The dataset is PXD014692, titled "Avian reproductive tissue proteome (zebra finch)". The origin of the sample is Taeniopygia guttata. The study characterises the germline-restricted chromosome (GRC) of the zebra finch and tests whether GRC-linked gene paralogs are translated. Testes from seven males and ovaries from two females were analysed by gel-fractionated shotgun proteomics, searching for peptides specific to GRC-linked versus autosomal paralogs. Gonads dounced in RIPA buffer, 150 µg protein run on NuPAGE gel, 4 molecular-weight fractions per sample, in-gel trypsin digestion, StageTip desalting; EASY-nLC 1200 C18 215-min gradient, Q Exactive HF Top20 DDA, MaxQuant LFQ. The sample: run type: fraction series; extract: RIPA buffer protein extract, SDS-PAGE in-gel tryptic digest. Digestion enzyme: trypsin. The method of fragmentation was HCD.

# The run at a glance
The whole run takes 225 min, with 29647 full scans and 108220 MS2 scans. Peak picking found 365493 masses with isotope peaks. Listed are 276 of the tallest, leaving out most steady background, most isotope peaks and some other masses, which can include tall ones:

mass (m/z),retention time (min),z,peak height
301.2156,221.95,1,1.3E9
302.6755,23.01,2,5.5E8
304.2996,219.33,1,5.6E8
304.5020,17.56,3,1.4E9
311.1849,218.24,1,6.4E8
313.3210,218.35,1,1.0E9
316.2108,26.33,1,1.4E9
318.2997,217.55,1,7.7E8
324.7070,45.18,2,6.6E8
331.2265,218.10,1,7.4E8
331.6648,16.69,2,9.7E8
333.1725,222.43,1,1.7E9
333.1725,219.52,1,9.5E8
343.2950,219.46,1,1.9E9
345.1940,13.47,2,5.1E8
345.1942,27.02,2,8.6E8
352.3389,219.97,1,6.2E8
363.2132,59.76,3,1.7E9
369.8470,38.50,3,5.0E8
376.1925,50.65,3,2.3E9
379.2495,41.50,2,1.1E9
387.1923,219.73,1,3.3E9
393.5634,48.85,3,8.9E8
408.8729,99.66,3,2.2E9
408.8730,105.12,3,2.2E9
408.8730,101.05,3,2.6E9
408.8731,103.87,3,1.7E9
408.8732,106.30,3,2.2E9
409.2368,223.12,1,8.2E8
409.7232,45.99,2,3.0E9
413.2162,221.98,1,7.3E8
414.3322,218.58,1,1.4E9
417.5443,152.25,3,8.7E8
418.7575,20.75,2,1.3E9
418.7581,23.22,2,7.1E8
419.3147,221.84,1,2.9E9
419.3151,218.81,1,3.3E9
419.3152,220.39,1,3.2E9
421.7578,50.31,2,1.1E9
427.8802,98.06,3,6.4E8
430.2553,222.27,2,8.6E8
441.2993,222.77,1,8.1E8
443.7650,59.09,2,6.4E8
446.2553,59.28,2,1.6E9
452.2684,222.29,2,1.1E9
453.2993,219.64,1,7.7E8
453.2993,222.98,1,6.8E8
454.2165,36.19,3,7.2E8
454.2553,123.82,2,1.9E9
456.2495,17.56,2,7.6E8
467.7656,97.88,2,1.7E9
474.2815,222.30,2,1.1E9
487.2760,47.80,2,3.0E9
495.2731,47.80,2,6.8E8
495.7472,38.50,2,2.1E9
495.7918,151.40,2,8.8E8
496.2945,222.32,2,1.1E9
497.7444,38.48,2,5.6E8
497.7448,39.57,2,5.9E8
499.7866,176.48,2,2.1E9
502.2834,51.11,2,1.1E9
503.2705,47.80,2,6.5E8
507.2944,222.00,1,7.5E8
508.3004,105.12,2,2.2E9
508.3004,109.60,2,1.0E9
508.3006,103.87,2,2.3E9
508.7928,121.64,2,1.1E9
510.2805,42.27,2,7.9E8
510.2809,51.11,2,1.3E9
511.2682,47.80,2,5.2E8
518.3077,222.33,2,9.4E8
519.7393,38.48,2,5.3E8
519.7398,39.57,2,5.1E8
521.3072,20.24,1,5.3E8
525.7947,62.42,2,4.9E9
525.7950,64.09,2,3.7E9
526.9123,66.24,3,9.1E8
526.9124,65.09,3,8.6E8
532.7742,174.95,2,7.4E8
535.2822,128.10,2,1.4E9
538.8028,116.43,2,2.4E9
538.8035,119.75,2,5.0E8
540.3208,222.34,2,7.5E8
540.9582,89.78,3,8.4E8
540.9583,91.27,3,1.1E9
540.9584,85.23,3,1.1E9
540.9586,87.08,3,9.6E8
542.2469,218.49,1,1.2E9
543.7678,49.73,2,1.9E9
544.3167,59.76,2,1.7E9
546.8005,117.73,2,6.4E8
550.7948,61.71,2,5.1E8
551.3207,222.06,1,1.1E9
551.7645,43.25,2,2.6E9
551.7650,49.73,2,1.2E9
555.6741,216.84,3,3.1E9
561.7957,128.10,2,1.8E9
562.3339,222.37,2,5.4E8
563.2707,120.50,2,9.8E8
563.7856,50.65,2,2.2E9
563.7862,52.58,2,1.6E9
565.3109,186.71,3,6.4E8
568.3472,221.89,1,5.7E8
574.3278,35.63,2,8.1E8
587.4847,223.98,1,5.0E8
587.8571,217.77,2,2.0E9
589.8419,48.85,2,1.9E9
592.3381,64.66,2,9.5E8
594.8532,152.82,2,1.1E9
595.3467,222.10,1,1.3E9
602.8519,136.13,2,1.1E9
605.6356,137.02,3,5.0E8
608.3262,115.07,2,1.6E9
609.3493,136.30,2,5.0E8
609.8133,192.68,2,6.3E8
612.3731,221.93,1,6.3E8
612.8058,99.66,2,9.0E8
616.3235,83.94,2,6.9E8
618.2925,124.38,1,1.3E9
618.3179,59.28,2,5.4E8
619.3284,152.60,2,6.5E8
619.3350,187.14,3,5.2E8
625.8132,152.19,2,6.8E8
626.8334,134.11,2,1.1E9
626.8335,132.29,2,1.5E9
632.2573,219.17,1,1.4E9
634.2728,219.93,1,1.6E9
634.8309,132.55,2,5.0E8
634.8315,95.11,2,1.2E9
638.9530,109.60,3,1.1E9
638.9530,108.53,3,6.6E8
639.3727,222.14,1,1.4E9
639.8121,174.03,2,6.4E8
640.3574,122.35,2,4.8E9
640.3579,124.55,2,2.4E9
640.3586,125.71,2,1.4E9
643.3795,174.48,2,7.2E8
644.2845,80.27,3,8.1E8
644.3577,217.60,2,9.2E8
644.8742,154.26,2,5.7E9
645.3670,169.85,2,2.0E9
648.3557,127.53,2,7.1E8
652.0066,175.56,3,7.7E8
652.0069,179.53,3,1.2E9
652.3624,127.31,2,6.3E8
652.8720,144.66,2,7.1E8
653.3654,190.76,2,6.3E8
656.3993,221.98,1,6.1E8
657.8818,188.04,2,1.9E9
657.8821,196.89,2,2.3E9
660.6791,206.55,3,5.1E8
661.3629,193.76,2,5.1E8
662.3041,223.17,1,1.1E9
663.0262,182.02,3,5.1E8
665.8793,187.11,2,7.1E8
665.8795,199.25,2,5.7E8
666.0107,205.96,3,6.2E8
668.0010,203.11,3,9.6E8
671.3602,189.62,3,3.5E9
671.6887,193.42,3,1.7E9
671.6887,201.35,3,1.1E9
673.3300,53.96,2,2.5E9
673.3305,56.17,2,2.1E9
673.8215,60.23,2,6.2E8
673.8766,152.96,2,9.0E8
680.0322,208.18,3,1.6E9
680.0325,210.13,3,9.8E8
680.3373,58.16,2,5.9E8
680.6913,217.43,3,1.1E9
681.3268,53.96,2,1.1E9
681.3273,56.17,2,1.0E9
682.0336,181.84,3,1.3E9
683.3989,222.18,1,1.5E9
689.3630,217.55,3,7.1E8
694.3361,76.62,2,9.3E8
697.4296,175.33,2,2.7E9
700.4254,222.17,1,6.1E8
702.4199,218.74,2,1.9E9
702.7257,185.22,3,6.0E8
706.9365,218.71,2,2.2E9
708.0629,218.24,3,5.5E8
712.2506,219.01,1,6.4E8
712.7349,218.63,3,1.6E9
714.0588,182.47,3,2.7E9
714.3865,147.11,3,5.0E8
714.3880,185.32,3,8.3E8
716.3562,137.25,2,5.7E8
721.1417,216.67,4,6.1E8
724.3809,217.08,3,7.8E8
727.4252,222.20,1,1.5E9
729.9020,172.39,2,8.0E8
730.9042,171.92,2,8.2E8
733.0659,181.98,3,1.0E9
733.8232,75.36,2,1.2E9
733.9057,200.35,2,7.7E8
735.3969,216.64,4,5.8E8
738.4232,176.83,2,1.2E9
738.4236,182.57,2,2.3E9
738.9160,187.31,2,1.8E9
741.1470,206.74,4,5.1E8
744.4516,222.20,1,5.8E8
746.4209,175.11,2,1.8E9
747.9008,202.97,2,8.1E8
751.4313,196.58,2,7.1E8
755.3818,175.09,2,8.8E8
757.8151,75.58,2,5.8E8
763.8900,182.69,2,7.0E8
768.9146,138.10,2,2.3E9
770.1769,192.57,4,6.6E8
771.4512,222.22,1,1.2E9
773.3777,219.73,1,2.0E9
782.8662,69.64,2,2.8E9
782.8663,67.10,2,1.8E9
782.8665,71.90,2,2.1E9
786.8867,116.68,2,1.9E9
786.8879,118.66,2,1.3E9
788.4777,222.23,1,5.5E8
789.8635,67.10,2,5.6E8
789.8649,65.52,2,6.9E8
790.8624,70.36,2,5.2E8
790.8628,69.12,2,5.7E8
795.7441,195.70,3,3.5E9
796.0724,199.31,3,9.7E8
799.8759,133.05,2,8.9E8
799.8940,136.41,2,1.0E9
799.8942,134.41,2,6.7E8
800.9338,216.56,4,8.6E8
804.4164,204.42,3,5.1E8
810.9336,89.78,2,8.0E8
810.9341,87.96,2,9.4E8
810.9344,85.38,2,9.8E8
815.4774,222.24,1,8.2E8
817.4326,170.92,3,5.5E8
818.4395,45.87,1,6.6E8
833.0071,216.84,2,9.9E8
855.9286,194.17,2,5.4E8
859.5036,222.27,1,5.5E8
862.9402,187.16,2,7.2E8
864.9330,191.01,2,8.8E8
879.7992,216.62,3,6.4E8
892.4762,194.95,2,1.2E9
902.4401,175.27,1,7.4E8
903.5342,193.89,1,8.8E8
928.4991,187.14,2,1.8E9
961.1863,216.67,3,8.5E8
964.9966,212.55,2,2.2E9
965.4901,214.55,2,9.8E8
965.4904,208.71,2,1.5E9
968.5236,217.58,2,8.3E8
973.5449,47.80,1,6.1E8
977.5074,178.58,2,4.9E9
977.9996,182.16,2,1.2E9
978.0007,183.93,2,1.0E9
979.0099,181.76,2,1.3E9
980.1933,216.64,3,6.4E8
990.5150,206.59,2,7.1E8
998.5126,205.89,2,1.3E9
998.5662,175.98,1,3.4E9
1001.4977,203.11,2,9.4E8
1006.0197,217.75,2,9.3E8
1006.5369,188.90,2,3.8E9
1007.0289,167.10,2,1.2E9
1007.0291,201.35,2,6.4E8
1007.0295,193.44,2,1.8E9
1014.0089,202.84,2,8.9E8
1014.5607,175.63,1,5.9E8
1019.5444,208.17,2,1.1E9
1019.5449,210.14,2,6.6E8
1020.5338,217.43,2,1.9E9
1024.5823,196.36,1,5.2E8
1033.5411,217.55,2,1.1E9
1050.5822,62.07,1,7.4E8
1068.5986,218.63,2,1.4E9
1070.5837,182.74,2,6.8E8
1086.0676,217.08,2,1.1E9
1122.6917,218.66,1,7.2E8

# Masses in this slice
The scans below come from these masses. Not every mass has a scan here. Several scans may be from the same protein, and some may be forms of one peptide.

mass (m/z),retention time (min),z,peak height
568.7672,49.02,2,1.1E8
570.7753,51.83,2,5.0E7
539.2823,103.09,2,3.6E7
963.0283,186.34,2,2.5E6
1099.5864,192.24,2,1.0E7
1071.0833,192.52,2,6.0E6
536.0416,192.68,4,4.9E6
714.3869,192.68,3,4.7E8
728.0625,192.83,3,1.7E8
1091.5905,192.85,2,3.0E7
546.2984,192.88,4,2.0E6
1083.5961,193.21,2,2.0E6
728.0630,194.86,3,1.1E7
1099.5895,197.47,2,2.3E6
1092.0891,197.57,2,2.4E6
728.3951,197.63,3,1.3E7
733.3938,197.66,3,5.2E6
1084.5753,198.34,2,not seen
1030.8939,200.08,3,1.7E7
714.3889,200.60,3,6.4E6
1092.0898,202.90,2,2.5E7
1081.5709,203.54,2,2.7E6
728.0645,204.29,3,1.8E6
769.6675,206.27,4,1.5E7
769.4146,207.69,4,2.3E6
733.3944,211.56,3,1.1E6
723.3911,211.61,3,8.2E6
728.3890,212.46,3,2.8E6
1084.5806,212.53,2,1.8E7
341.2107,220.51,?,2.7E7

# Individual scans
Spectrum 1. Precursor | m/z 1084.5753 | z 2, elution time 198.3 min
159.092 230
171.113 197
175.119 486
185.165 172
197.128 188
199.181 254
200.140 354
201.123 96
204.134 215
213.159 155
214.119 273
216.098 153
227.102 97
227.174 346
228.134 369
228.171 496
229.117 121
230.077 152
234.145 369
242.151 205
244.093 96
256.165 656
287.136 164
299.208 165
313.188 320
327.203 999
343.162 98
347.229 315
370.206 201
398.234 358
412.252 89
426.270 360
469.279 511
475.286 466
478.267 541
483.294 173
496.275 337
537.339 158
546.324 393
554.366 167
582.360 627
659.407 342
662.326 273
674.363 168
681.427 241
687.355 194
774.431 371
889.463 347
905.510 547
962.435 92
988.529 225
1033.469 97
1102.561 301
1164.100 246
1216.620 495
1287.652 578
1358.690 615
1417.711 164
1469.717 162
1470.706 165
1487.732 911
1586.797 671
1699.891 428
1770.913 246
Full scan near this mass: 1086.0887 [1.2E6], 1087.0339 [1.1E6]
Suggested sequence: K[Formyl]VAAALVEAANNVDDLAGALSK
Probability: 75%
Also possible: [Formyl]-KVAAALVEAANNVDDLAGALSK (15%)
Peaks accounted for, taking the likeliest candidate: 234.145 y2; 347.229 y3; 475.286 y5; 546.324 y6; 659.407 y7; 774.431 y8; 889.463 y9; 988.529 y10; 1102.561 y11; 1216.620 y12; 1287.652 y13; 1358.690 y14; 1487.732 y15; 1586.797 y16; 1699.891 y17; 1770.913 y18; 256.165 b2; 327.203 b3; 398.234 b4; 469.279 b5; 582.360 b6; 681.427 b7; 1469.717 y15-18; 1470.706 y15-17; 228.171 a2; 299.208 a3; 554.366 a6; 171.113 int(VA); 185.165 int(LV-28); 201.123 int(LS); 213.159 int(LV); 214.119 int(NV); 229.117 int(VE); 242.151 int(VAA); 313.188 int(VAAA)

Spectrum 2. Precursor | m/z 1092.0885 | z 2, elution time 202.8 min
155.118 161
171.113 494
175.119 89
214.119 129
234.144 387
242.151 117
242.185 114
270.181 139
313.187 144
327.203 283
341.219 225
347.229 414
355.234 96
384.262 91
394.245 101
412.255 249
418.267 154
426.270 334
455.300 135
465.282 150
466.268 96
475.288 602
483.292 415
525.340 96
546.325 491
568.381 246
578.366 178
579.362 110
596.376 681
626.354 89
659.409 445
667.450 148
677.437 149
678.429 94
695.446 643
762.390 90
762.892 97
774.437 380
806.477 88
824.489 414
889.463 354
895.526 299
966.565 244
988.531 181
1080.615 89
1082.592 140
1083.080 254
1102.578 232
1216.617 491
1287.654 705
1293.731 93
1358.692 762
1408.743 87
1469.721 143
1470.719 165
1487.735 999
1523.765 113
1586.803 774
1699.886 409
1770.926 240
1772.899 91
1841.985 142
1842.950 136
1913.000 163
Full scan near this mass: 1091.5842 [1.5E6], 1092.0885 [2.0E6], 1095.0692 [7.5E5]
Suggested sequence: [Carbamyl]-KVAAALVEAANNVDDLAGALSK
Probability: 90%
Also possible: nothing close
Peaks accounted for: 234.144 y2; 347.229 y3; 418.267 y4; 475.288 y5; 546.325 y6; 659.409 y7; 774.437 y8; 889.463 y9; 988.531 y10; 1102.578 y11; 1216.617 y12; 1287.654 y13; 1358.692 y14; 1487.735 y15; 1586.803 y16; 1699.886 y17; 1770.926 y18; 1913.000 y20; 762.892 b15^2+; 1469.721 y15-18; 1470.719 y15-17; 579.362 b6-18; 678.429 b7-18; 1083.080 parent-18^2+; 171.113 int(VA); 214.119 int(NV); 242.151 int(VAA); 313.187 int(VAAA); 327.203 int(AAAL); 355.234 int(AALV)

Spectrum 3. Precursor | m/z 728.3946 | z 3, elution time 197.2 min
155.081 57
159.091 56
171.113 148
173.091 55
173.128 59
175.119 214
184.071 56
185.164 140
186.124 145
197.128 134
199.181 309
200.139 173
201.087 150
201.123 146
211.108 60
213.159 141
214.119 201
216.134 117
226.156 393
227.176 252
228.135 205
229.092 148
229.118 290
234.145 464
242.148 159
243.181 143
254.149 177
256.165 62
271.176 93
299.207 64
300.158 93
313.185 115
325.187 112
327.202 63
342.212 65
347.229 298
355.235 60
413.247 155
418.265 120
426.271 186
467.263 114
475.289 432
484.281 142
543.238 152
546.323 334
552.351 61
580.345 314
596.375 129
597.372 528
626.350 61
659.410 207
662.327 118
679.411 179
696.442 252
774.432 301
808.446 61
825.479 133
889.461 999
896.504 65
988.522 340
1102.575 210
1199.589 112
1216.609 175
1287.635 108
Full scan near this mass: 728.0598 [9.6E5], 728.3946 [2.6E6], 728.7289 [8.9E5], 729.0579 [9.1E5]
The same neutral mass as scan 2, at another charge, but 6 min earlier. Recurring here: scan 2's y6, y7, y8, y9, y10, y11, y12 and y13.
Suggested sequence: [Carbamyl]-KVAAALVEAANNVDDLAGALSK
Probability: 90%
Also possible: nothing close
Peaks accounted for: 234.145 y2; 347.229 y3; 418.265 y4; 475.289 y5; 546.323 y6; 659.410 y7; 774.432 y8; 889.461 y9; 988.522 y10; 1102.575 y11; 1216.609 y12; 1287.635 y13; 271.176 b2; 342.212 b3; 413.247 b4; 484.281 b5; 597.372 b6; 696.442 b7; 825.479 b8; 896.504 b9; 216.134 y2-18; 201.123 y4-17^2+; 1199.589 y12-17; 254.149 b2-17; 325.187 b3-17; 467.263 b5-17; 580.345 b6-17; 679.411 b7-17; 808.446 b8-17; 243.181 a2; 171.113 int(VA); 173.091 int(EA-28); 185.164 int(LV-28); 186.124 int(NV-28); 201.087 int(EA); 211.108 int(VE-18); 213.159 int(LV); 214.119 int(NV); 229.092 int(NN); 229.118 int(VE); 242.148 int(VAA); 256.165 int(AAL); 313.185 int(VAAA); 327.202 int(AAAL); 355.235 int(AALV)

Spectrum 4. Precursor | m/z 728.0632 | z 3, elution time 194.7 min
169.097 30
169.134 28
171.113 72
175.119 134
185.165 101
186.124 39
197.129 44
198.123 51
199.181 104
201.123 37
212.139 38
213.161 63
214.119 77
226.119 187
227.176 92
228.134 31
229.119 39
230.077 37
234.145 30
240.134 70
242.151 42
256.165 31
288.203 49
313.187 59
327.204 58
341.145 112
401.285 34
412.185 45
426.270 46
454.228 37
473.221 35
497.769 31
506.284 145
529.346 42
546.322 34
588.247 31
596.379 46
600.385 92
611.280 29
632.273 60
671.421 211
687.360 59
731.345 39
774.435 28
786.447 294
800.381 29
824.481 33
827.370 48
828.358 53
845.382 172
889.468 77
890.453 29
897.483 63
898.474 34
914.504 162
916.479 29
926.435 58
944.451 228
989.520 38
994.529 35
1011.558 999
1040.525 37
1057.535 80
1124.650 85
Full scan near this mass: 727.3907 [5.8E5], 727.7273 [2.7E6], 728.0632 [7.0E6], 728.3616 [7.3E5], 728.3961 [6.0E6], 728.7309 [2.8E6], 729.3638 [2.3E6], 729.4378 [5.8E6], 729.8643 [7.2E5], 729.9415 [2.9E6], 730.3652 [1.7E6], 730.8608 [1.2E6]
Suggested sequence: [Acetyl]-KVAAALVEAANNVDDLAGALSK
Probability: 35%
Also possible: nothing close
Peaks accounted for: 234.145 y2; 546.322 y6; 774.435 y8; 889.468 y9; 171.113 b1; 242.151 b5^2+; 596.379 b6; 824.481 b8; 201.123 y4-17^2+

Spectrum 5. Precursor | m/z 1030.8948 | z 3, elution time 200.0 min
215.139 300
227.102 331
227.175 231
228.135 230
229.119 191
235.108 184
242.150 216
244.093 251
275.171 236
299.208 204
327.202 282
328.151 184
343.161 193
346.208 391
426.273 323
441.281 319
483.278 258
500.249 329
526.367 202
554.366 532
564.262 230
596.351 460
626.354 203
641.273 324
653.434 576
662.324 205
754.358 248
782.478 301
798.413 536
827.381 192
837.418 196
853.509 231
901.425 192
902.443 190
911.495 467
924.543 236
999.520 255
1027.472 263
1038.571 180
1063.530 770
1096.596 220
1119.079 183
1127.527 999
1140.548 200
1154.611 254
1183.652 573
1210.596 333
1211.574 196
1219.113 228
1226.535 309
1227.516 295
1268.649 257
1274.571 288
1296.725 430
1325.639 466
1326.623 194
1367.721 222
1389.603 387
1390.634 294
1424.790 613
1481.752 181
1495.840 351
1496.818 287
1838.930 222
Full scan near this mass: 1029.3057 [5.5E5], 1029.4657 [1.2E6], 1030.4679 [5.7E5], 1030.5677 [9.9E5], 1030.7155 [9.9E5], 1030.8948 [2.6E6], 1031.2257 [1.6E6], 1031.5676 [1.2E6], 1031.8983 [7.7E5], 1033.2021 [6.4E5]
Suggested sequence: KVAAALVEAANNVDDLAGALSK[Carboxymethyl]LSDLHAQK
Probability: 35%
Also possible: nothing close
Peaks accounted for: 275.171 y2; 346.208 y3; 596.351 y5; 798.413 y7; 911.495 y8; 1496.818 y14; 299.208 b3; 441.281 b5; 554.366 b6; 653.434 b7; 782.478 b8; 853.509 b9; 924.543 b10; 626.354 b13^2+; 1481.752 b15; 1210.596 y23-18^2+; 526.367 a6; 242.150 int(VAA); 327.202 int(AAAL)

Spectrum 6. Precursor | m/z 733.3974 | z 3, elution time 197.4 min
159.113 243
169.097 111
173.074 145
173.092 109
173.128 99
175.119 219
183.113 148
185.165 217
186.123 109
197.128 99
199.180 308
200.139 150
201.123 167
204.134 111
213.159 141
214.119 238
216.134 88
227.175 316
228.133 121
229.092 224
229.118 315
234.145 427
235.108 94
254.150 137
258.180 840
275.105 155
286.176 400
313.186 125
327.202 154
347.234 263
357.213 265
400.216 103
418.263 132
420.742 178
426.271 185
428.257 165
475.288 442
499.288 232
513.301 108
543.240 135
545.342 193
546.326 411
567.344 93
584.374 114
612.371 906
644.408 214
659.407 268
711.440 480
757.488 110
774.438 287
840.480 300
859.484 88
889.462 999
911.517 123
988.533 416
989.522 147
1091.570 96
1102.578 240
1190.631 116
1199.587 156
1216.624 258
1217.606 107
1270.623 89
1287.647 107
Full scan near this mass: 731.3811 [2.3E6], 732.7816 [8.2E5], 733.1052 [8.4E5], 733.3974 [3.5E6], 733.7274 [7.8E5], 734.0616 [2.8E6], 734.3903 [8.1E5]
Against scan 2, this peptide measures about 15.01 Da heavier. Shared peaks include scan 2's y6, y7, y8, y9, y10, y11, y12 and y13.
Suggested sequence: K[Carboxymethyl]VAAALVEAANNVDDLAGALSK
Probability: 65%
Also possible: [Carboxymethyl]-KVAAALVEAANNVDDLAGALSK (5%)
Peaks accounted for, taking the likeliest candidate: 234.145 y2; 347.234 y3; 418.263 y4; 475.288 y5; 546.326 y6; 659.407 y7; 774.438 y8; 889.462 y9; 988.533 y10; 1102.578 y11; 1216.624 y12; 1287.647 y13; 286.176 b2; 357.213 b3; 428.257 b4; 499.288 b5; 612.371 b6; 711.440 b7; 840.480 b8; 420.742 b8^2+; 911.517 b9; 216.134 y2-18; 201.123 y4-17^2+; 1199.587 y12-17; 1270.623 y13-17; 159.113 a1; 258.180 a2; 584.374 a6; 185.165 int(LV-28); 186.123 int(NV-28); 213.159 int(LV); 214.119 int(NV); 229.092 int(NN); 229.118 int(VE); 313.186 int(VAAA); 327.202 int(AAAL)

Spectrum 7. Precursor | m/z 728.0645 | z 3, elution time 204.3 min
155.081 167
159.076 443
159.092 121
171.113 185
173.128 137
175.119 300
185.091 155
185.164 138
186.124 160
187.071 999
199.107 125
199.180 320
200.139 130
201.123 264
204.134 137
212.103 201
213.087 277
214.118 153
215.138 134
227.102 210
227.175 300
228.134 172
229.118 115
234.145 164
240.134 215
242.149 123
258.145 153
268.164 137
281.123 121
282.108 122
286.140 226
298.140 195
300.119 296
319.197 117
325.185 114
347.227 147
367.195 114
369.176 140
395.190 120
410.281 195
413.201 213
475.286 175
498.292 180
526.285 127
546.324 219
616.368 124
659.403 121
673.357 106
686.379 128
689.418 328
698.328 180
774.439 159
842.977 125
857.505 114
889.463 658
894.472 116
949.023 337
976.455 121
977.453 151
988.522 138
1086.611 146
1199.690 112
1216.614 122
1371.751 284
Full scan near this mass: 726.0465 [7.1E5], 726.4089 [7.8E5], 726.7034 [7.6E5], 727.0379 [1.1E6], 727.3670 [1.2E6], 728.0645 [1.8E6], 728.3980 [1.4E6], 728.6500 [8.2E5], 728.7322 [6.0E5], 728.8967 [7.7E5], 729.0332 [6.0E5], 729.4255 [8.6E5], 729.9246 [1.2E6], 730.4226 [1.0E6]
Against scan 3, this peptide measures about 0.99 Da lighter. The peaks in common include scan 3's y3, y5, y6, y7, y8, y9, y10 and y12.
Suggested sequence: [Acetyl]-KVAAALVEAANNVDDLAGALSK
Probability: 85%
Also possible: nothing close
Peaks accounted for: 234.145 y2; 347.227 y3; 475.286 y5; 546.324 y6; 659.403 y7; 774.439 y8; 889.463 y9; 988.522 y10; 1216.614 y12; 171.113 b1; 242.149 b5^2+; 201.123 y4-17^2+

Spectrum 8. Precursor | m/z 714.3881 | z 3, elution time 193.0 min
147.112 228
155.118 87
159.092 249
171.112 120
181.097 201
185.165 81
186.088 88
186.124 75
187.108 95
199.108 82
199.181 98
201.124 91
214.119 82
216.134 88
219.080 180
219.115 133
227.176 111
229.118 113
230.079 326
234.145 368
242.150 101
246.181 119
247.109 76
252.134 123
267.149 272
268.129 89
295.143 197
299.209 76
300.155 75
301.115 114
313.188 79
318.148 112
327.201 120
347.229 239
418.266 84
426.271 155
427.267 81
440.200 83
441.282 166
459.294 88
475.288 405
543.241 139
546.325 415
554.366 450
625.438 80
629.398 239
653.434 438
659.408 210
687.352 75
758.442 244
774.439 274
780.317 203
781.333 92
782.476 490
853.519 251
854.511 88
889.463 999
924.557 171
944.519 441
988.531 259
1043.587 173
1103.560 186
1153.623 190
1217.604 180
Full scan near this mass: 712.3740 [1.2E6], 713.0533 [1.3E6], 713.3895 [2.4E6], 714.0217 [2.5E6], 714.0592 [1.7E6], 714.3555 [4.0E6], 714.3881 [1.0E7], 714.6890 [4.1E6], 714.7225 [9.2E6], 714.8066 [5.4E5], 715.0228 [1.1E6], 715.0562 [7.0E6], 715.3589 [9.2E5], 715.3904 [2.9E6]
Against scan 7, the neutral mass is about 41.03 Da lighter. The peaks in common include scan 7's y2, y3, y5, y6, y7, y8, y9 and y10.
Suggested sequence: KVAAALVEAANN[Deamidated]VDDLAGALSK
Probability: 90%
Also possible: KVAAALVEAAN[Deamidated]NVDDLAGALSK (5%)
Peaks accounted for, taking the likeliest candidate: 147.112 y1; 234.145 y2; 347.229 y3; 418.266 y4; 475.288 y5; 546.325 y6; 659.408 y7; 774.439 y8; 889.463 y9; 988.531 y10; 1103.560 y11; 1217.604 y12; 299.209 b3; 441.282 b5; 554.366 b6; 653.434 b7; 782.476 b8; 853.519 b9; 924.557 b10; 1153.623 b12; 216.134 y2-18; 201.124 y4-17^2+; 625.438 a7; 171.112 int(VA); 186.088 int(AN); 214.119 int(AAA); 229.118 int(VE); 230.079 int(NN[Deamidated]); 242.150 int(VAA); 300.155 int(VEA); 301.115 int(ANN[Deamidated]); 313.188 int(VAAA); 327.201 int(AAAL)

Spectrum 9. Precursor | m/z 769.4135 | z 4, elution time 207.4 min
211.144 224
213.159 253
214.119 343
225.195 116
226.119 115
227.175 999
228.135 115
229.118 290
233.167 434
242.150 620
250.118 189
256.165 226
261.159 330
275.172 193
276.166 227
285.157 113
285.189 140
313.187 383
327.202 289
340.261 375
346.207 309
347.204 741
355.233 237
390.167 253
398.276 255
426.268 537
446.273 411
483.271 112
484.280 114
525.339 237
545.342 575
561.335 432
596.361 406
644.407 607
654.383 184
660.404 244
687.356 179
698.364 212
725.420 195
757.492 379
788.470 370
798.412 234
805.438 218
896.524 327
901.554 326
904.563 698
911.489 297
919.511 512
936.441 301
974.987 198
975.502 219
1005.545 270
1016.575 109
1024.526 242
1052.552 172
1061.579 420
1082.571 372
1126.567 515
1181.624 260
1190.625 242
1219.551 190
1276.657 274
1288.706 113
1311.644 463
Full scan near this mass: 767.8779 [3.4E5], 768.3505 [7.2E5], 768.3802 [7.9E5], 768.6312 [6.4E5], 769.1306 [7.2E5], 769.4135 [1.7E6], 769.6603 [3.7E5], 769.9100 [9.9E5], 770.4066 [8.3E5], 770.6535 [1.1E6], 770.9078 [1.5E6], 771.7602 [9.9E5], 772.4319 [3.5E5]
Suggested sequence: no confident match

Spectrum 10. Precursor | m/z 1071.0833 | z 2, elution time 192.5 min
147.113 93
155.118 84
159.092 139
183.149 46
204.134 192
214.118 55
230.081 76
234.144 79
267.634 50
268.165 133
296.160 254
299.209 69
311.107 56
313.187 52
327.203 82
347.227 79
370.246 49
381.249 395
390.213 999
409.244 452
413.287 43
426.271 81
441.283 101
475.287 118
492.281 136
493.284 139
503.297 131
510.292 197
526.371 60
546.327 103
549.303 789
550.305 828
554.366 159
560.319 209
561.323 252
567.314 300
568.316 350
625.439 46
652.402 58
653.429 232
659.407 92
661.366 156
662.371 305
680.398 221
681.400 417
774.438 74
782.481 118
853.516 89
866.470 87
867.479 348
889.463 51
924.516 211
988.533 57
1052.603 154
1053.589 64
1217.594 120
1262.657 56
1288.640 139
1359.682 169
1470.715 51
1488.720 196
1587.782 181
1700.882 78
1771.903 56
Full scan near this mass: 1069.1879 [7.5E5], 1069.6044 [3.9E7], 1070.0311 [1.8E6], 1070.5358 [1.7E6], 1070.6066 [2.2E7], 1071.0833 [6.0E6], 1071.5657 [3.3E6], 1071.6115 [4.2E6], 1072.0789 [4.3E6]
The same neutral mass as scan 8, in a different charge state and at about the same time. The peaks in common include scan 8's y3, y5, y6, y7, y8, y9, y10 and y12.
Suggested sequence: KVAAALVEAANN[Deamidated]VDDLAGALSK
Probability: 70%
Also possible: KVAAALVEAAN[Deamidated]NVDDLAGALSK (25%)
Peaks accounted for, taking the likeliest candidate: 147.113 y1; 234.144 y2; 347.227 y3; 475.287 y5; 546.327 y6; 659.407 y7; 774.438 y8; 889.463 y9; 988.533 y10; 1217.594 y12; 1288.640 y13; 1359.682 y14; 1488.720 y15; 1587.782 y16; 1700.882 y17; 1771.903 y18; 299.209 b3; 370.246 b4; 441.283 b5; 554.366 b6; 653.429 b7; 782.481 b8; 853.516 b9; 1470.715 y15-18; 568.316 b12-18^2+; 413.287 a5; 526.371 a6; 625.439 a7; 214.118 int(AAA); 313.187 int(VAAA); 327.203 int(AAAL)

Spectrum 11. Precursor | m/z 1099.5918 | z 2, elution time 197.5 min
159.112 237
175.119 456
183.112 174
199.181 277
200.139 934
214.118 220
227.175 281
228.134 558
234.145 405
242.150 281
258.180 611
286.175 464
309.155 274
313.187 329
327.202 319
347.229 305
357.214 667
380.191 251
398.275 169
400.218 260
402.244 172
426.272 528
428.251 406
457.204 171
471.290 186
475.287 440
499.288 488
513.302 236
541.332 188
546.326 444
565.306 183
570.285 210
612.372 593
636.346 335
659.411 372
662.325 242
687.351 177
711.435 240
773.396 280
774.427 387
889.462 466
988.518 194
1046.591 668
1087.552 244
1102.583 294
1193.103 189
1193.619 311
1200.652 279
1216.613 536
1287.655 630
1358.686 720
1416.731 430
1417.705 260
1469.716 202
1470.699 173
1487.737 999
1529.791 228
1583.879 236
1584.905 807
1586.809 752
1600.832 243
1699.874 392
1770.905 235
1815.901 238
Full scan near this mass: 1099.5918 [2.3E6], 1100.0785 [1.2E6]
Compared with scan 2, the neutral mass is about 15.01 Da heavier. The peaks in common include that scan's y11, y12, y13, y14, y15, y16, y17 and y18.
Suggested sequence: K[Carboxymethyl]VAAALVEAANNVDDLAGALSK
Probability: 60%
Also possible: [Carboxymethyl]-KVAAALVEAANNVDDLAGALSK (15%)
Peaks accounted for, taking the likeliest candidate: 234.145 y2; 347.229 y3; 475.287 y5; 546.326 y6; 659.411 y7; 774.427 y8; 889.462 y9; 988.518 y10; 1102.583 y11; 1216.613 y12; 1287.655 y13; 1358.686 y14; 1487.737 y15; 1586.809 y16; 1699.874 y17; 1770.905 y18; 286.175 b2; 357.214 b3; 428.251 b4; 499.288 b5; 612.372 b6; 711.435 b7; 1469.716 y15-18; 1470.699 y15-17; 1193.619 b12-17; 159.112 a1; 258.180 a2; 471.290 a5; 214.118 int(NV); 242.150 int(VAA); 313.187 int(VAAA); 327.202 int(AAAL)

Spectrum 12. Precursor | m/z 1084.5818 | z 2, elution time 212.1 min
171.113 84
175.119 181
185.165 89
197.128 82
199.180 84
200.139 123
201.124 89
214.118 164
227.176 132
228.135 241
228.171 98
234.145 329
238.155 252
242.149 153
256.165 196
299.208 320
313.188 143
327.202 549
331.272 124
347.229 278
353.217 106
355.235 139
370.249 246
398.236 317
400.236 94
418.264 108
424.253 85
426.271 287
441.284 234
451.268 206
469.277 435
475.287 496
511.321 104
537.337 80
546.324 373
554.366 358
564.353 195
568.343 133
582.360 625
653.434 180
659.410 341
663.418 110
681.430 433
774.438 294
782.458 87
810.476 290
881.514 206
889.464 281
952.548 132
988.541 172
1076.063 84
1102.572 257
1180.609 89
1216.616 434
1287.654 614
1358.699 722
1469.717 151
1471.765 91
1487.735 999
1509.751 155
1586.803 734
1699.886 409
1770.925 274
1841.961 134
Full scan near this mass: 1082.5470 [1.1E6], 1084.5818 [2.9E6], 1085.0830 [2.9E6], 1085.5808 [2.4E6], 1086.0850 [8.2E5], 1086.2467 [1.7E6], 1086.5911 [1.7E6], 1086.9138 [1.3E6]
Compared with scan 7, this peptide measures about 14.02 Da lighter. Recurring here: scan 7's y2, y3, y5, y6, y7, y8, y9 and y12.
Suggested sequence: [Formyl]-KVAAALVEAANNVDDLAGALSK
Probability: 90%
Also possible: nothing close
Peaks accounted for: 234.145 y2; 347.229 y3; 418.264 y4; 475.287 y5; 546.324 y6; 659.410 y7; 774.438 y8; 889.464 y9; 1102.572 y11; 1216.616 y12; 1287.654 y13; 1358.699 y14; 1487.735 y15; 1586.803 y16; 1699.886 y17; 1770.925 y18; 1841.961 y19; 256.165 b2; 327.202 b3; 398.236 b4; 469.277 b5; 582.360 b6; 681.430 b7; 810.476 b8; 881.514 b9; 952.548 b10; 1509.751 b15; 1469.717 y15-18; 238.155 b2-18; 451.268 b5-18; 564.353 b6-18; 663.418 b7-18; 228.171 a2; 299.208 a3; 441.284 a5; 554.366 a6; 653.434 a7; 1076.063 parent-17^2+; 171.113 int(VA); 201.124 int(LS); 214.118 int(NV); 242.149 int(VAA); 313.188 int(VAAA); 355.235 int(AALV)

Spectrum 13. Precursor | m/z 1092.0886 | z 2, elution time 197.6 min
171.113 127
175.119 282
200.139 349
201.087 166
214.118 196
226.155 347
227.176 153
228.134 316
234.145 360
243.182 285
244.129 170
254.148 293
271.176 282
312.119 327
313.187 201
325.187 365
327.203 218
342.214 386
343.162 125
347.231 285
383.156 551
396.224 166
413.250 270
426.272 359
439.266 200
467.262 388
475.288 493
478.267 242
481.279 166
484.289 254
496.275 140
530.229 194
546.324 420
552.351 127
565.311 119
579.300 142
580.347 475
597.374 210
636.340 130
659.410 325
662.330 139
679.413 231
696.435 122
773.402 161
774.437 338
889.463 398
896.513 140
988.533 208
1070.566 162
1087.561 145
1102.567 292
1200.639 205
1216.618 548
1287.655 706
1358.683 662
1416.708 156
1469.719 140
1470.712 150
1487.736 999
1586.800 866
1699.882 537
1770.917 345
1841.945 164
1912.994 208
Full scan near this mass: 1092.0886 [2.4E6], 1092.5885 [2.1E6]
Same precursor as scan 2, but 5 min earlier. The peaks in common include scan 2's y12, y13, y14, y15, y16, y17, y18 and y20.
Suggested sequence: [Carbamyl]-KVAAALVEAANNVDDLAGALSK
Probability: 90%
Also possible: nothing close
Peaks accounted for: 234.145 y2; 347.231 y3; 475.288 y5; 546.324 y6; 659.410 y7; 774.437 y8; 889.463 y9; 988.533 y10; 1102.567 y11; 1216.618 y12; 1287.655 y13; 1358.683 y14; 1487.736 y15; 1586.800 y16; 1699.882 y17; 1770.917 y18; 1841.945 y19; 1912.994 y20; 271.176 b2; 342.214 b3; 413.250 b4; 484.289 b5; 597.374 b6; 696.435 b7; 896.513 b9; 1469.719 y15-18; 1470.712 y15-17; 254.148 b2-17; 325.187 b3-17; 396.224 b4-17; 467.262 b5-17; 580.347 b6-17; 679.413 b7-17; 243.182 a2; 171.113 int(VA); 201.087 int(EA); 214.118 int(NV); 313.187 int(VAAA); 327.203 int(AAAL)

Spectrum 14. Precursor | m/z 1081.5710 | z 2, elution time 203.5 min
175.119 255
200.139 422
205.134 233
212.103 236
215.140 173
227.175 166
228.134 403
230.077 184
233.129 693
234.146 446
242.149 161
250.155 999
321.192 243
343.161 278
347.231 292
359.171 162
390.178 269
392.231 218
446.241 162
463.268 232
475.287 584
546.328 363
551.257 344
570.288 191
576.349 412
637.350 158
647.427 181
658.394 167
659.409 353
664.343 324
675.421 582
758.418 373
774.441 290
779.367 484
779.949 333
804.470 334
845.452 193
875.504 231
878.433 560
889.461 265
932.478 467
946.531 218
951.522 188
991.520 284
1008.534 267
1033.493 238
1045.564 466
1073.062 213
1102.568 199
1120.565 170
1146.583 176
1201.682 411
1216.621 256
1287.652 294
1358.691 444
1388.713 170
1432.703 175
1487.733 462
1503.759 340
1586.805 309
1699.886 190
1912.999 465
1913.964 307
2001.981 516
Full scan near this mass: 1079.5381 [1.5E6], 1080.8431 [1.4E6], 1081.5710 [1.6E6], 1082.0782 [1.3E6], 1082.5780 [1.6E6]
Suggested sequence: unknown

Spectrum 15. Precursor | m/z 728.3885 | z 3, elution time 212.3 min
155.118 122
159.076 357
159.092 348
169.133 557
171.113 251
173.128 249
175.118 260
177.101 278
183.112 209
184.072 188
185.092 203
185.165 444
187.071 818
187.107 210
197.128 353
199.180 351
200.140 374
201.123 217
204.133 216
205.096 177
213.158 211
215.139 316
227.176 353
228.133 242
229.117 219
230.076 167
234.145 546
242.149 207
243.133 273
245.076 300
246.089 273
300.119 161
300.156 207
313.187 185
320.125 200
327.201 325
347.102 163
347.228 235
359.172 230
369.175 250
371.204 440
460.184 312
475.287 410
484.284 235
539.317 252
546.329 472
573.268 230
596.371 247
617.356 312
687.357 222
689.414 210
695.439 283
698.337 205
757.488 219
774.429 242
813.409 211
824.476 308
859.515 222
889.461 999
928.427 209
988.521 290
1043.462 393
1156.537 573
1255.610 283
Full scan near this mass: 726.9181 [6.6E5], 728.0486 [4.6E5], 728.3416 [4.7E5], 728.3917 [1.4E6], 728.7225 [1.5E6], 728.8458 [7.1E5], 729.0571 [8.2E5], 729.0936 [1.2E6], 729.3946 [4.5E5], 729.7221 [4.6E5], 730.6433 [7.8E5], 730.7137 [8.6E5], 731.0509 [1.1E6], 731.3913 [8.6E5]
Suggested sequence: K[Carbamyl]VAAALVEAANNVDDLAGALSK
Probability: 20%
Also possible: [Carbamyl]-KVAAALVEAANNVDDLAGALSK (15%)
Peaks accounted for, taking the likeliest candidate: 234.145 y2; 347.228 y3; 475.287 y5; 546.329 y6; 774.429 y8; 889.461 y9; 988.521 y10; 484.284 b5; 201.123 y4-17^2+

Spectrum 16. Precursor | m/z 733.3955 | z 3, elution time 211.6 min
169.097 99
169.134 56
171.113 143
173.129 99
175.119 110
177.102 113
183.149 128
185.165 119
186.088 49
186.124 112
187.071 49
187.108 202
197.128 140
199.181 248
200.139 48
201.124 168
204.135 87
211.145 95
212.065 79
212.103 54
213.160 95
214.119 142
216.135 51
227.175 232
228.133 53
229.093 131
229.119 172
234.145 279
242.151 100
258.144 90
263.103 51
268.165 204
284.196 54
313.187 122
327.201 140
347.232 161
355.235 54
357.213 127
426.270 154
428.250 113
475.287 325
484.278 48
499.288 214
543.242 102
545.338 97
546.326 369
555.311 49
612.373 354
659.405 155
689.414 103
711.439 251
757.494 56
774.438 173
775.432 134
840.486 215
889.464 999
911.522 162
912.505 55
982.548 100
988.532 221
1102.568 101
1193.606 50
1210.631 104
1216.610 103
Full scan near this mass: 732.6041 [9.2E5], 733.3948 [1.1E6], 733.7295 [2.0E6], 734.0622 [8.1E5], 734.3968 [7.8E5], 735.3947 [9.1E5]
Relative to scan 13, this peptide measures about 15.00 Da heavier. Shared peaks include scan 13's y5, y6, y7, y8, y9, y10, y11 and y12. Moved by the same mass: that scan's b3 to 357.213, b4 to 428.250, b5 to 499.288, b6 to 612.373, b7 to 711.439.
Suggested sequence: K[Carboxymethyl]VAAALVEAANNVDDLAGALSK
Probability: 75%
Also possible: nothing close
Peaks accounted for: 234.145 y2; 347.232 y3; 475.287 y5; 546.326 y6; 659.405 y7; 774.438 y8; 889.464 y9; 988.532 y10; 1102.568 y11; 1216.610 y12; 357.213 b3; 428.250 b4; 499.288 b5; 612.373 b6; 711.439 b7; 840.486 b8; 911.522 b9; 982.548 b10; 1210.631 b12; 216.135 y2-18; 201.124 y4-17^2+; 268.165 b2-18; 1193.606 b12-17; 171.113 int(VA); 185.165 int(LV-28); 186.088 int(AN); 186.124 int(NV-28); 213.160 int(LV); 214.119 int(NV); 229.093 int(NN); 229.119 int(VE); 242.151 int(VAA); 284.196 int(ALV); 313.187 int(VAAA); 327.201 int(AAAL); 355.235 int(AALV)

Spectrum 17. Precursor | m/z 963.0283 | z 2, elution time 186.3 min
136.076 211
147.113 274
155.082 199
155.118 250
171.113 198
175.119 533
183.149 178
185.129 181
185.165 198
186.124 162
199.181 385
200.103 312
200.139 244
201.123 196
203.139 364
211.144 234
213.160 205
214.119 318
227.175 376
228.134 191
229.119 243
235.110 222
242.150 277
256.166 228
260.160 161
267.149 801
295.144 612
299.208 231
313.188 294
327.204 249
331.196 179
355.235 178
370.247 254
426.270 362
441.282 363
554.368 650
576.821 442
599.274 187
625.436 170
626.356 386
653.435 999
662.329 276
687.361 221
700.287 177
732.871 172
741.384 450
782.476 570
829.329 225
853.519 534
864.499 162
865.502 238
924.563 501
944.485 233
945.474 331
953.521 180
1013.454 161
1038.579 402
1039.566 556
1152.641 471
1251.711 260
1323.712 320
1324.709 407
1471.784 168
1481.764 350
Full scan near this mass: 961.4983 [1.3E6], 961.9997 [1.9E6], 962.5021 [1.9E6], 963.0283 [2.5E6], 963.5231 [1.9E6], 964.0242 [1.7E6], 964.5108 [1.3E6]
Against scan 8, this peptide measures about 216.10 Da lighter. Shared peaks include that scan's b3, b5, b6, b7, b8, b9 and b10.
Suggested sequence: KVAAALVEAANNVDDLAGAL
Probability: 90%
Also possible: nothing close
Peaks accounted for: 203.139 y2; 260.160 y3; 331.196 y4; 299.208 b3; 370.247 b4; 441.282 b5; 554.368 b6; 653.435 b7; 782.476 b8; 853.519 b9; 924.563 b10; 1038.579 b11; 1152.641 b12; 576.821 b12^2+; 1251.711 b13; 626.356 b13^2+; 1481.764 b15; 741.384 b15^2+; 185.129 y2-18; 242.150 y3-18; 313.188 y4-18; 211.144 b2-17; 732.871 b15-17^2+; 625.436 a7; 200.103 int(AGA); 214.119 int(AAA); 256.166 int(AAL); 327.204 int(AAAL); 355.235 int(AALV)

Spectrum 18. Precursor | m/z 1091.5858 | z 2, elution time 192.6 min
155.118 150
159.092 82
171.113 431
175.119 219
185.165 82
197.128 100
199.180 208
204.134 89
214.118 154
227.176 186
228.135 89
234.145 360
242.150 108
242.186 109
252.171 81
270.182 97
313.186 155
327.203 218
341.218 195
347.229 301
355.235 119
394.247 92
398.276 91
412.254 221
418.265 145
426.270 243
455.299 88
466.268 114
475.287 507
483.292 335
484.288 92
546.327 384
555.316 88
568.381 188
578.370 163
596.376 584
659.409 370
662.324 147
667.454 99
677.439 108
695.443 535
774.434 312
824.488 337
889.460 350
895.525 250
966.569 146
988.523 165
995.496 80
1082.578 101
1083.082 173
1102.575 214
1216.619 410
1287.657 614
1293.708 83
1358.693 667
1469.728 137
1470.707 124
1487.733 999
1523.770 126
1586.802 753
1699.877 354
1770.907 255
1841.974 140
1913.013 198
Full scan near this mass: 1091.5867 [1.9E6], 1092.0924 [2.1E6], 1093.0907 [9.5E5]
The same neutral mass as scan 7, at another charge, but 12 min earlier. Recurring here: scan 7's y3, y5, y6, y7, y8, y9, y10 and y12.
Suggested sequence: [Acetyl]-KVAAALVEAANNVDDLAGALSK
Probability: 90%
Also possible: nothing close
Peaks accounted for: 234.145 y2; 347.229 y3; 418.265 y4; 475.287 y5; 546.327 y6; 659.409 y7; 774.434 y8; 889.460 y9; 988.523 y10; 1102.575 y11; 1216.619 y12; 1287.657 y13; 1358.693 y14; 1487.733 y15; 1586.802 y16; 1699.877 y17; 1770.907 y18; 1841.974 y19; 1913.013 y20; 171.113 b1; 270.182 b2; 341.218 b3; 412.254 b4; 483.292 b5; 596.376 b6; 695.443 b7; 824.488 b8; 895.525 b9; 966.569 b10; 1293.708 b13; 1523.770 b15; 1469.728 y15-18; 1470.707 y15-17; 252.171 b2-18; 394.247 b4-18; 466.268 b5-17; 578.370 b6-18; 677.439 b7-18; 242.186 a2; 455.299 a5; 568.381 a6; 667.454 a7; 1082.578 parent-18^2+; 1083.082 parent-17^2+; 214.118 int(NV); 242.150 int(VAA); 313.186 int(VAAA); 327.203 int(AAAL); 355.235 int(AALV)

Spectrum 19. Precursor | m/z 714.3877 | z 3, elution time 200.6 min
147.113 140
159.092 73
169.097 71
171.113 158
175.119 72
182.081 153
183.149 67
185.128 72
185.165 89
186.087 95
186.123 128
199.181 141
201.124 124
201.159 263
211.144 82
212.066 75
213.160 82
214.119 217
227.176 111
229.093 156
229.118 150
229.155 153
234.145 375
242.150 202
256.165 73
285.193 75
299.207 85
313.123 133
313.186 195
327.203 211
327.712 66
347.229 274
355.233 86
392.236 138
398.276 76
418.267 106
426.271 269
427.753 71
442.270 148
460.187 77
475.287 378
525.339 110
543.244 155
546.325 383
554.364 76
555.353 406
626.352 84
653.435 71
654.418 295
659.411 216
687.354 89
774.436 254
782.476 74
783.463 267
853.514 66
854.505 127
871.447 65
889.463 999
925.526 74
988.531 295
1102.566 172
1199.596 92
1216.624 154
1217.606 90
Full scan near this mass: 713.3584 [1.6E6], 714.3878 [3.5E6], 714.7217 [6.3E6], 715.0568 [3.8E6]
Suggested sequence: not identified

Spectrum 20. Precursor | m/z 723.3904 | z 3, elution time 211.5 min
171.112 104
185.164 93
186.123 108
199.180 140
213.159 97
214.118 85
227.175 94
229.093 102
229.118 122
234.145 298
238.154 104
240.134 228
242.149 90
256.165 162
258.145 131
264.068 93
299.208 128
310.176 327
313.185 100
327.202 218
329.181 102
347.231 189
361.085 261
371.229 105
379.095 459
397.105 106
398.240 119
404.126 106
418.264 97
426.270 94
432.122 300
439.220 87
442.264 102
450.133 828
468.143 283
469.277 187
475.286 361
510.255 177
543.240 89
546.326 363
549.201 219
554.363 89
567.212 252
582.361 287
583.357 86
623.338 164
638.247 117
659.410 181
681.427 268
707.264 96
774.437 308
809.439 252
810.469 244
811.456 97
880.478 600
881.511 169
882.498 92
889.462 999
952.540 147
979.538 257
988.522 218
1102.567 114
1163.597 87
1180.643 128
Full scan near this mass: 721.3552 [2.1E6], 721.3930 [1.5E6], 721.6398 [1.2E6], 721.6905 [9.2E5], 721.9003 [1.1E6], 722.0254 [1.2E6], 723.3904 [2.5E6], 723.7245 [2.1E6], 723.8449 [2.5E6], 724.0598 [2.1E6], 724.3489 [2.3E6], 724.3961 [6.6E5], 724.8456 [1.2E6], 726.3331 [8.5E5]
Same neutral mass as scan 12, in a different charge state. Recurring here: scan 12's y3, y4, y5, y6, y7, y8, y9 and y11.
Suggested sequence: [Formyl]-KVAAALVEAANNVDDLAGALSK
Probability: 70%
Also possible: K[Formyl]VAAALVEAANNVDDLAGALSK (15%)
Peaks accounted for, taking the likeliest candidate: 234.145 y2; 347.231 y3; 418.264 y4; 475.286 y5; 546.326 y6; 659.410 y7; 774.437 y8; 889.462 y9; 988.522 y10; 1102.567 y11; 256.165 b2; 327.202 b3; 398.240 b4; 469.277 b5; 582.361 b6; 681.427 b7; 810.469 b8; 881.511 b9; 952.540 b10; 1180.643 b12; 238.154 b2-18; 310.176 b3-17; 1163.597 b12-17; 299.208 a3; 554.363 a6; 171.112 int(VA); 185.164 int(LV-28); 186.123 int(NV-28); 213.159 int(LV); 214.118 int(NV); 229.093 int(NN); 229.118 int(VE); 242.149 int(VAA); 313.185 int(VAAA); 329.181 int(GALS)

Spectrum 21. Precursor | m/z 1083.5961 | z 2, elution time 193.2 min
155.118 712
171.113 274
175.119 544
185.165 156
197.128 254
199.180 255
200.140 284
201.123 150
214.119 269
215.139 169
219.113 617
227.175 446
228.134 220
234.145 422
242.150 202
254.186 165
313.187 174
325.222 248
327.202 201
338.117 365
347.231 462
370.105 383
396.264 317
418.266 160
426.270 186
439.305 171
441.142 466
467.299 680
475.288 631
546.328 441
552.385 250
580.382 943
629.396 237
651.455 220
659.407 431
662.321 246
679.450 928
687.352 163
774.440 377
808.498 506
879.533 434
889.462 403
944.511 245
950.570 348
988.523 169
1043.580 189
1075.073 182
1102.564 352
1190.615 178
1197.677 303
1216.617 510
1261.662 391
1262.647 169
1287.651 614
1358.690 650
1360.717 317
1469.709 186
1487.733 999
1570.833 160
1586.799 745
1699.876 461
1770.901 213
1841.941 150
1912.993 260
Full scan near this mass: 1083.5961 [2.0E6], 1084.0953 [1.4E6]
Compared with scan 12, this peptide measures about 1.97 Da lighter. Shared peaks include scan 12's y12, y13, y14, y15, y16, y17, y18 and y19. Shifted by that mass: that scan's b2 to 254.186, b3 to 325.222, b4 to 396.264, b5 to 467.299, b6 to 580.382.
Suggested sequence: [Delta:H(2)C(2)]-KVAAALVEAANNVDDLAGALSK
Probability: 90%
Also possible: nothing close
Peaks accounted for: 234.145 y2; 347.231 y3; 418.266 y4; 475.288 y5; 546.328 y6; 659.407 y7; 774.440 y8; 889.462 y9; 988.523 y10; 1102.564 y11; 1216.617 y12; 1287.651 y13; 1358.690 y14; 1487.733 y15; 1586.799 y16; 1699.876 y17; 1770.901 y18; 1841.941 y19; 1912.993 y20; 155.118 b1; 254.186 b2; 325.222 b3; 396.264 b4; 467.299 b5; 580.382 b6; 679.450 b7; 808.498 b8; 879.533 b9; 950.570 b10; 1469.709 y15-18; 439.305 a5; 552.385 a6; 651.455 a7; 1075.073 parent-17^2+; 171.113 int(VA); 201.123 int(LS); 214.119 int(NV); 242.150 int(VAA); 313.187 int(VAAA); 327.202 int(AAAL)

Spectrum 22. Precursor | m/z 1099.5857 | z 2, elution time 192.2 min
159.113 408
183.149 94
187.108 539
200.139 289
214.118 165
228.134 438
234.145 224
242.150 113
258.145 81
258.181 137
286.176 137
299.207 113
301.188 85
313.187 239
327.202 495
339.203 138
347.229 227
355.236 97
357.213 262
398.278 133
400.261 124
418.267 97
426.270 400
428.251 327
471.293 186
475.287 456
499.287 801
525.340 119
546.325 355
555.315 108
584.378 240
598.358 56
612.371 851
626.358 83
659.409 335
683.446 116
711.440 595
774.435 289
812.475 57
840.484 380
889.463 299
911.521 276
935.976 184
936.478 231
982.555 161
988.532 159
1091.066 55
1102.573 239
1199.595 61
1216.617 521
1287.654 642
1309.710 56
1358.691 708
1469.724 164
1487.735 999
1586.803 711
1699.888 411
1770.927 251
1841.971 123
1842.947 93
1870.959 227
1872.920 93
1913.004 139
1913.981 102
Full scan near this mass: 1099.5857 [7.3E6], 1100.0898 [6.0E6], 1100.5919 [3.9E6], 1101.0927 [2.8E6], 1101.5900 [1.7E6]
Against scan 13, this peptide measures about 14.99 Da heavier. Shared peaks include scan 13's y13, y14, y15, y16, y17, y18, y19 and y20. Moved by the same mass: scan 13's b2 to 286.176, b3 to 357.213, b4 to 428.251, b5 to 499.287, b6 to 612.371.
Suggested sequence: K[Carboxymethyl]VAAALVEAANNVDDLAGALSK
Probability: 70%
Also possible: nothing close
Peaks accounted for: 234.145 y2; 347.229 y3; 418.267 y4; 475.287 y5; 546.325 y6; 659.409 y7; 774.435 y8; 889.463 y9; 988.532 y10; 1102.573 y11; 1216.617 y12; 1287.654 y13; 1358.691 y14; 1487.735 y15; 1586.803 y16; 1699.888 y17; 1770.927 y18; 1841.971 y19; 1913.004 y20; 286.176 b2; 357.213 b3; 428.251 b4; 499.287 b5; 612.371 b6; 711.440 b7; 840.484 b8; 911.521 b9; 982.555 b10; 1309.710 b13; 1199.595 y12-17; 1469.724 y15-18; 339.203 b3-18; 159.113 a1; 258.181 a2; 471.293 a5; 584.378 a6; 683.446 a7; 1091.066 parent-17^2+; 214.118 int(NV); 242.150 int(VAA); 313.187 int(VAAA); 327.202 int(AAAL); 355.236 int(AALV)

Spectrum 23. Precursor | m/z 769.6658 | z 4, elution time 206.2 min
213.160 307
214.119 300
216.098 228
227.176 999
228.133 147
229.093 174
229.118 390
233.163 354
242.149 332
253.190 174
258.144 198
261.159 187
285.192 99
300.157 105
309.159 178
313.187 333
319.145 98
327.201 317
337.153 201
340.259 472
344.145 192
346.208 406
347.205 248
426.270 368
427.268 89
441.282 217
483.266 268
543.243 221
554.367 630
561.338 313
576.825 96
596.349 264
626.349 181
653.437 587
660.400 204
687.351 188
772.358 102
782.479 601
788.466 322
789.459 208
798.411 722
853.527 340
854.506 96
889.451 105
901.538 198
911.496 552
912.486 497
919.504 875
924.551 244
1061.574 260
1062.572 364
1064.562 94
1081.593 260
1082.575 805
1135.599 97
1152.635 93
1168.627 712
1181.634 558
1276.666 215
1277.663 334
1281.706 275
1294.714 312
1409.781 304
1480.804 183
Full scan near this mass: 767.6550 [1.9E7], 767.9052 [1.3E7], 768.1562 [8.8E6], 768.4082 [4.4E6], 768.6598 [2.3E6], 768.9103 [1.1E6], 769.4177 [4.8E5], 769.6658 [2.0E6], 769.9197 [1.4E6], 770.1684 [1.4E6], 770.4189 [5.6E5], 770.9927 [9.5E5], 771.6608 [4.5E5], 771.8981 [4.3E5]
Suggested sequence: none found

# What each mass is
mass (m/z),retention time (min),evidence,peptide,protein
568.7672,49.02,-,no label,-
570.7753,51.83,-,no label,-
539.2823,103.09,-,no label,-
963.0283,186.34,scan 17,KVAAALVEAANNVDDLAGAL,HBAA (or a close relative)
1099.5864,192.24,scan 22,K[Carboxymethyl]VAAALVEAANNVDDLAGALSK (uncertain),"HBAA (or a close relative), if the peptide is right"
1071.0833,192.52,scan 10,KVAAALVEAANN[Deamidated]VDDLAGALSK (site uncertain),HBAA (or a close relative)
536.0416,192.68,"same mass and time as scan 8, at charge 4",KVAAALVEAANN[Deamidated]VDDLAGALSK (site uncertain),HBAA (or a close relative)
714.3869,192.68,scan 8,KVAAALVEAANN[Deamidated]VDDLAGALSK (site uncertain),HBAA (or a close relative)
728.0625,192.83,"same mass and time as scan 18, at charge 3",[Acetyl]-KVAAALVEAANNVDDLAGALSK,HBAA (or a close relative)
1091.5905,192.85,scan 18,[Acetyl]-KVAAALVEAANNVDDLAGALSK,HBAA (or a close relative)
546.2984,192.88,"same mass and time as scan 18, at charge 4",[Acetyl]-KVAAALVEAANNVDDLAGALSK,HBAA (or a close relative)
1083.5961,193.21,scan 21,[Delta:H(2)C(2)]-KVAAALVEAANNVDDLAGALSK,HBAA (or a close relative)
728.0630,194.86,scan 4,[Acetyl]-KVAAALVEAANNVDDLAGALSK (only a guess),"HBAA (or a close relative), if the peptide is right"
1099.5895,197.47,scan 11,K[Carboxymethyl]VAAALVEAANNVDDLAGALSK (uncertain),"HBAA (or a close relative), if the peptide is right"
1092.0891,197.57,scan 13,[Carbamyl]-KVAAALVEAANNVDDLAGALSK,HBAA (or a close relative)
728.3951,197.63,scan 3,[Carbamyl]-KVAAALVEAANNVDDLAGALSK,HBAA (or a close relative)
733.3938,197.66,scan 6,K[Carboxymethyl]VAAALVEAANNVDDLAGALSK (uncertain),"HBAA (or a close relative), if the peptide is right"
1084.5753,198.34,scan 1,K[Formyl]VAAALVEAANNVDDLAGALSK (site uncertain),HBAA (or a close relative)
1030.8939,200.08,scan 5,KVAAALVEAANNVDDLAGALSK[Carboxymethyl]LSDLHAQK (only a guess),"HBAA (or a close relative), if the peptide is right"
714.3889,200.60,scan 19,no label,-
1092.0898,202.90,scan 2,[Carbamyl]-KVAAALVEAANNVDDLAGALSK,HBAA (or a close relative)
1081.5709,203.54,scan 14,no label,-
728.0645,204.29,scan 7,[Acetyl]-KVAAALVEAANNVDDLAGALSK,HBAA (or a close relative)
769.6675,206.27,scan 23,no label,-
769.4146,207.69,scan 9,no label,-
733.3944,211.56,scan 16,K[Carboxymethyl]VAAALVEAANNVDDLAGALSK (uncertain),"HBAA (or a close relative), if the peptide is right"
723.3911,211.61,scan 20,[Formyl]-KVAAALVEAANNVDDLAGALSK (site uncertain),HBAA (or a close relative)
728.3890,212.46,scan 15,K[Carbamyl]VAAALVEAANNVDDLAGALSK (only a guess),"HBAA (or a close relative), if the peptide is right"
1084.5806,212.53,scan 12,[Formyl]-KVAAALVEAANNVDDLAGALSK,HBAA (or a close relative)
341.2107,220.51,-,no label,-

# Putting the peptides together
- Scans 1, 2, 3, 7, 8, 10, 12, 13, 17, 18, 20 and 21: 2 peptides of Hemoglobin alpha, subunit A (HBAA, B5G3P7). These scans cover residues 62-83 of its 142 residues. Scans 4, 5, 6, 11, 15, 16 and 22 may belong here too.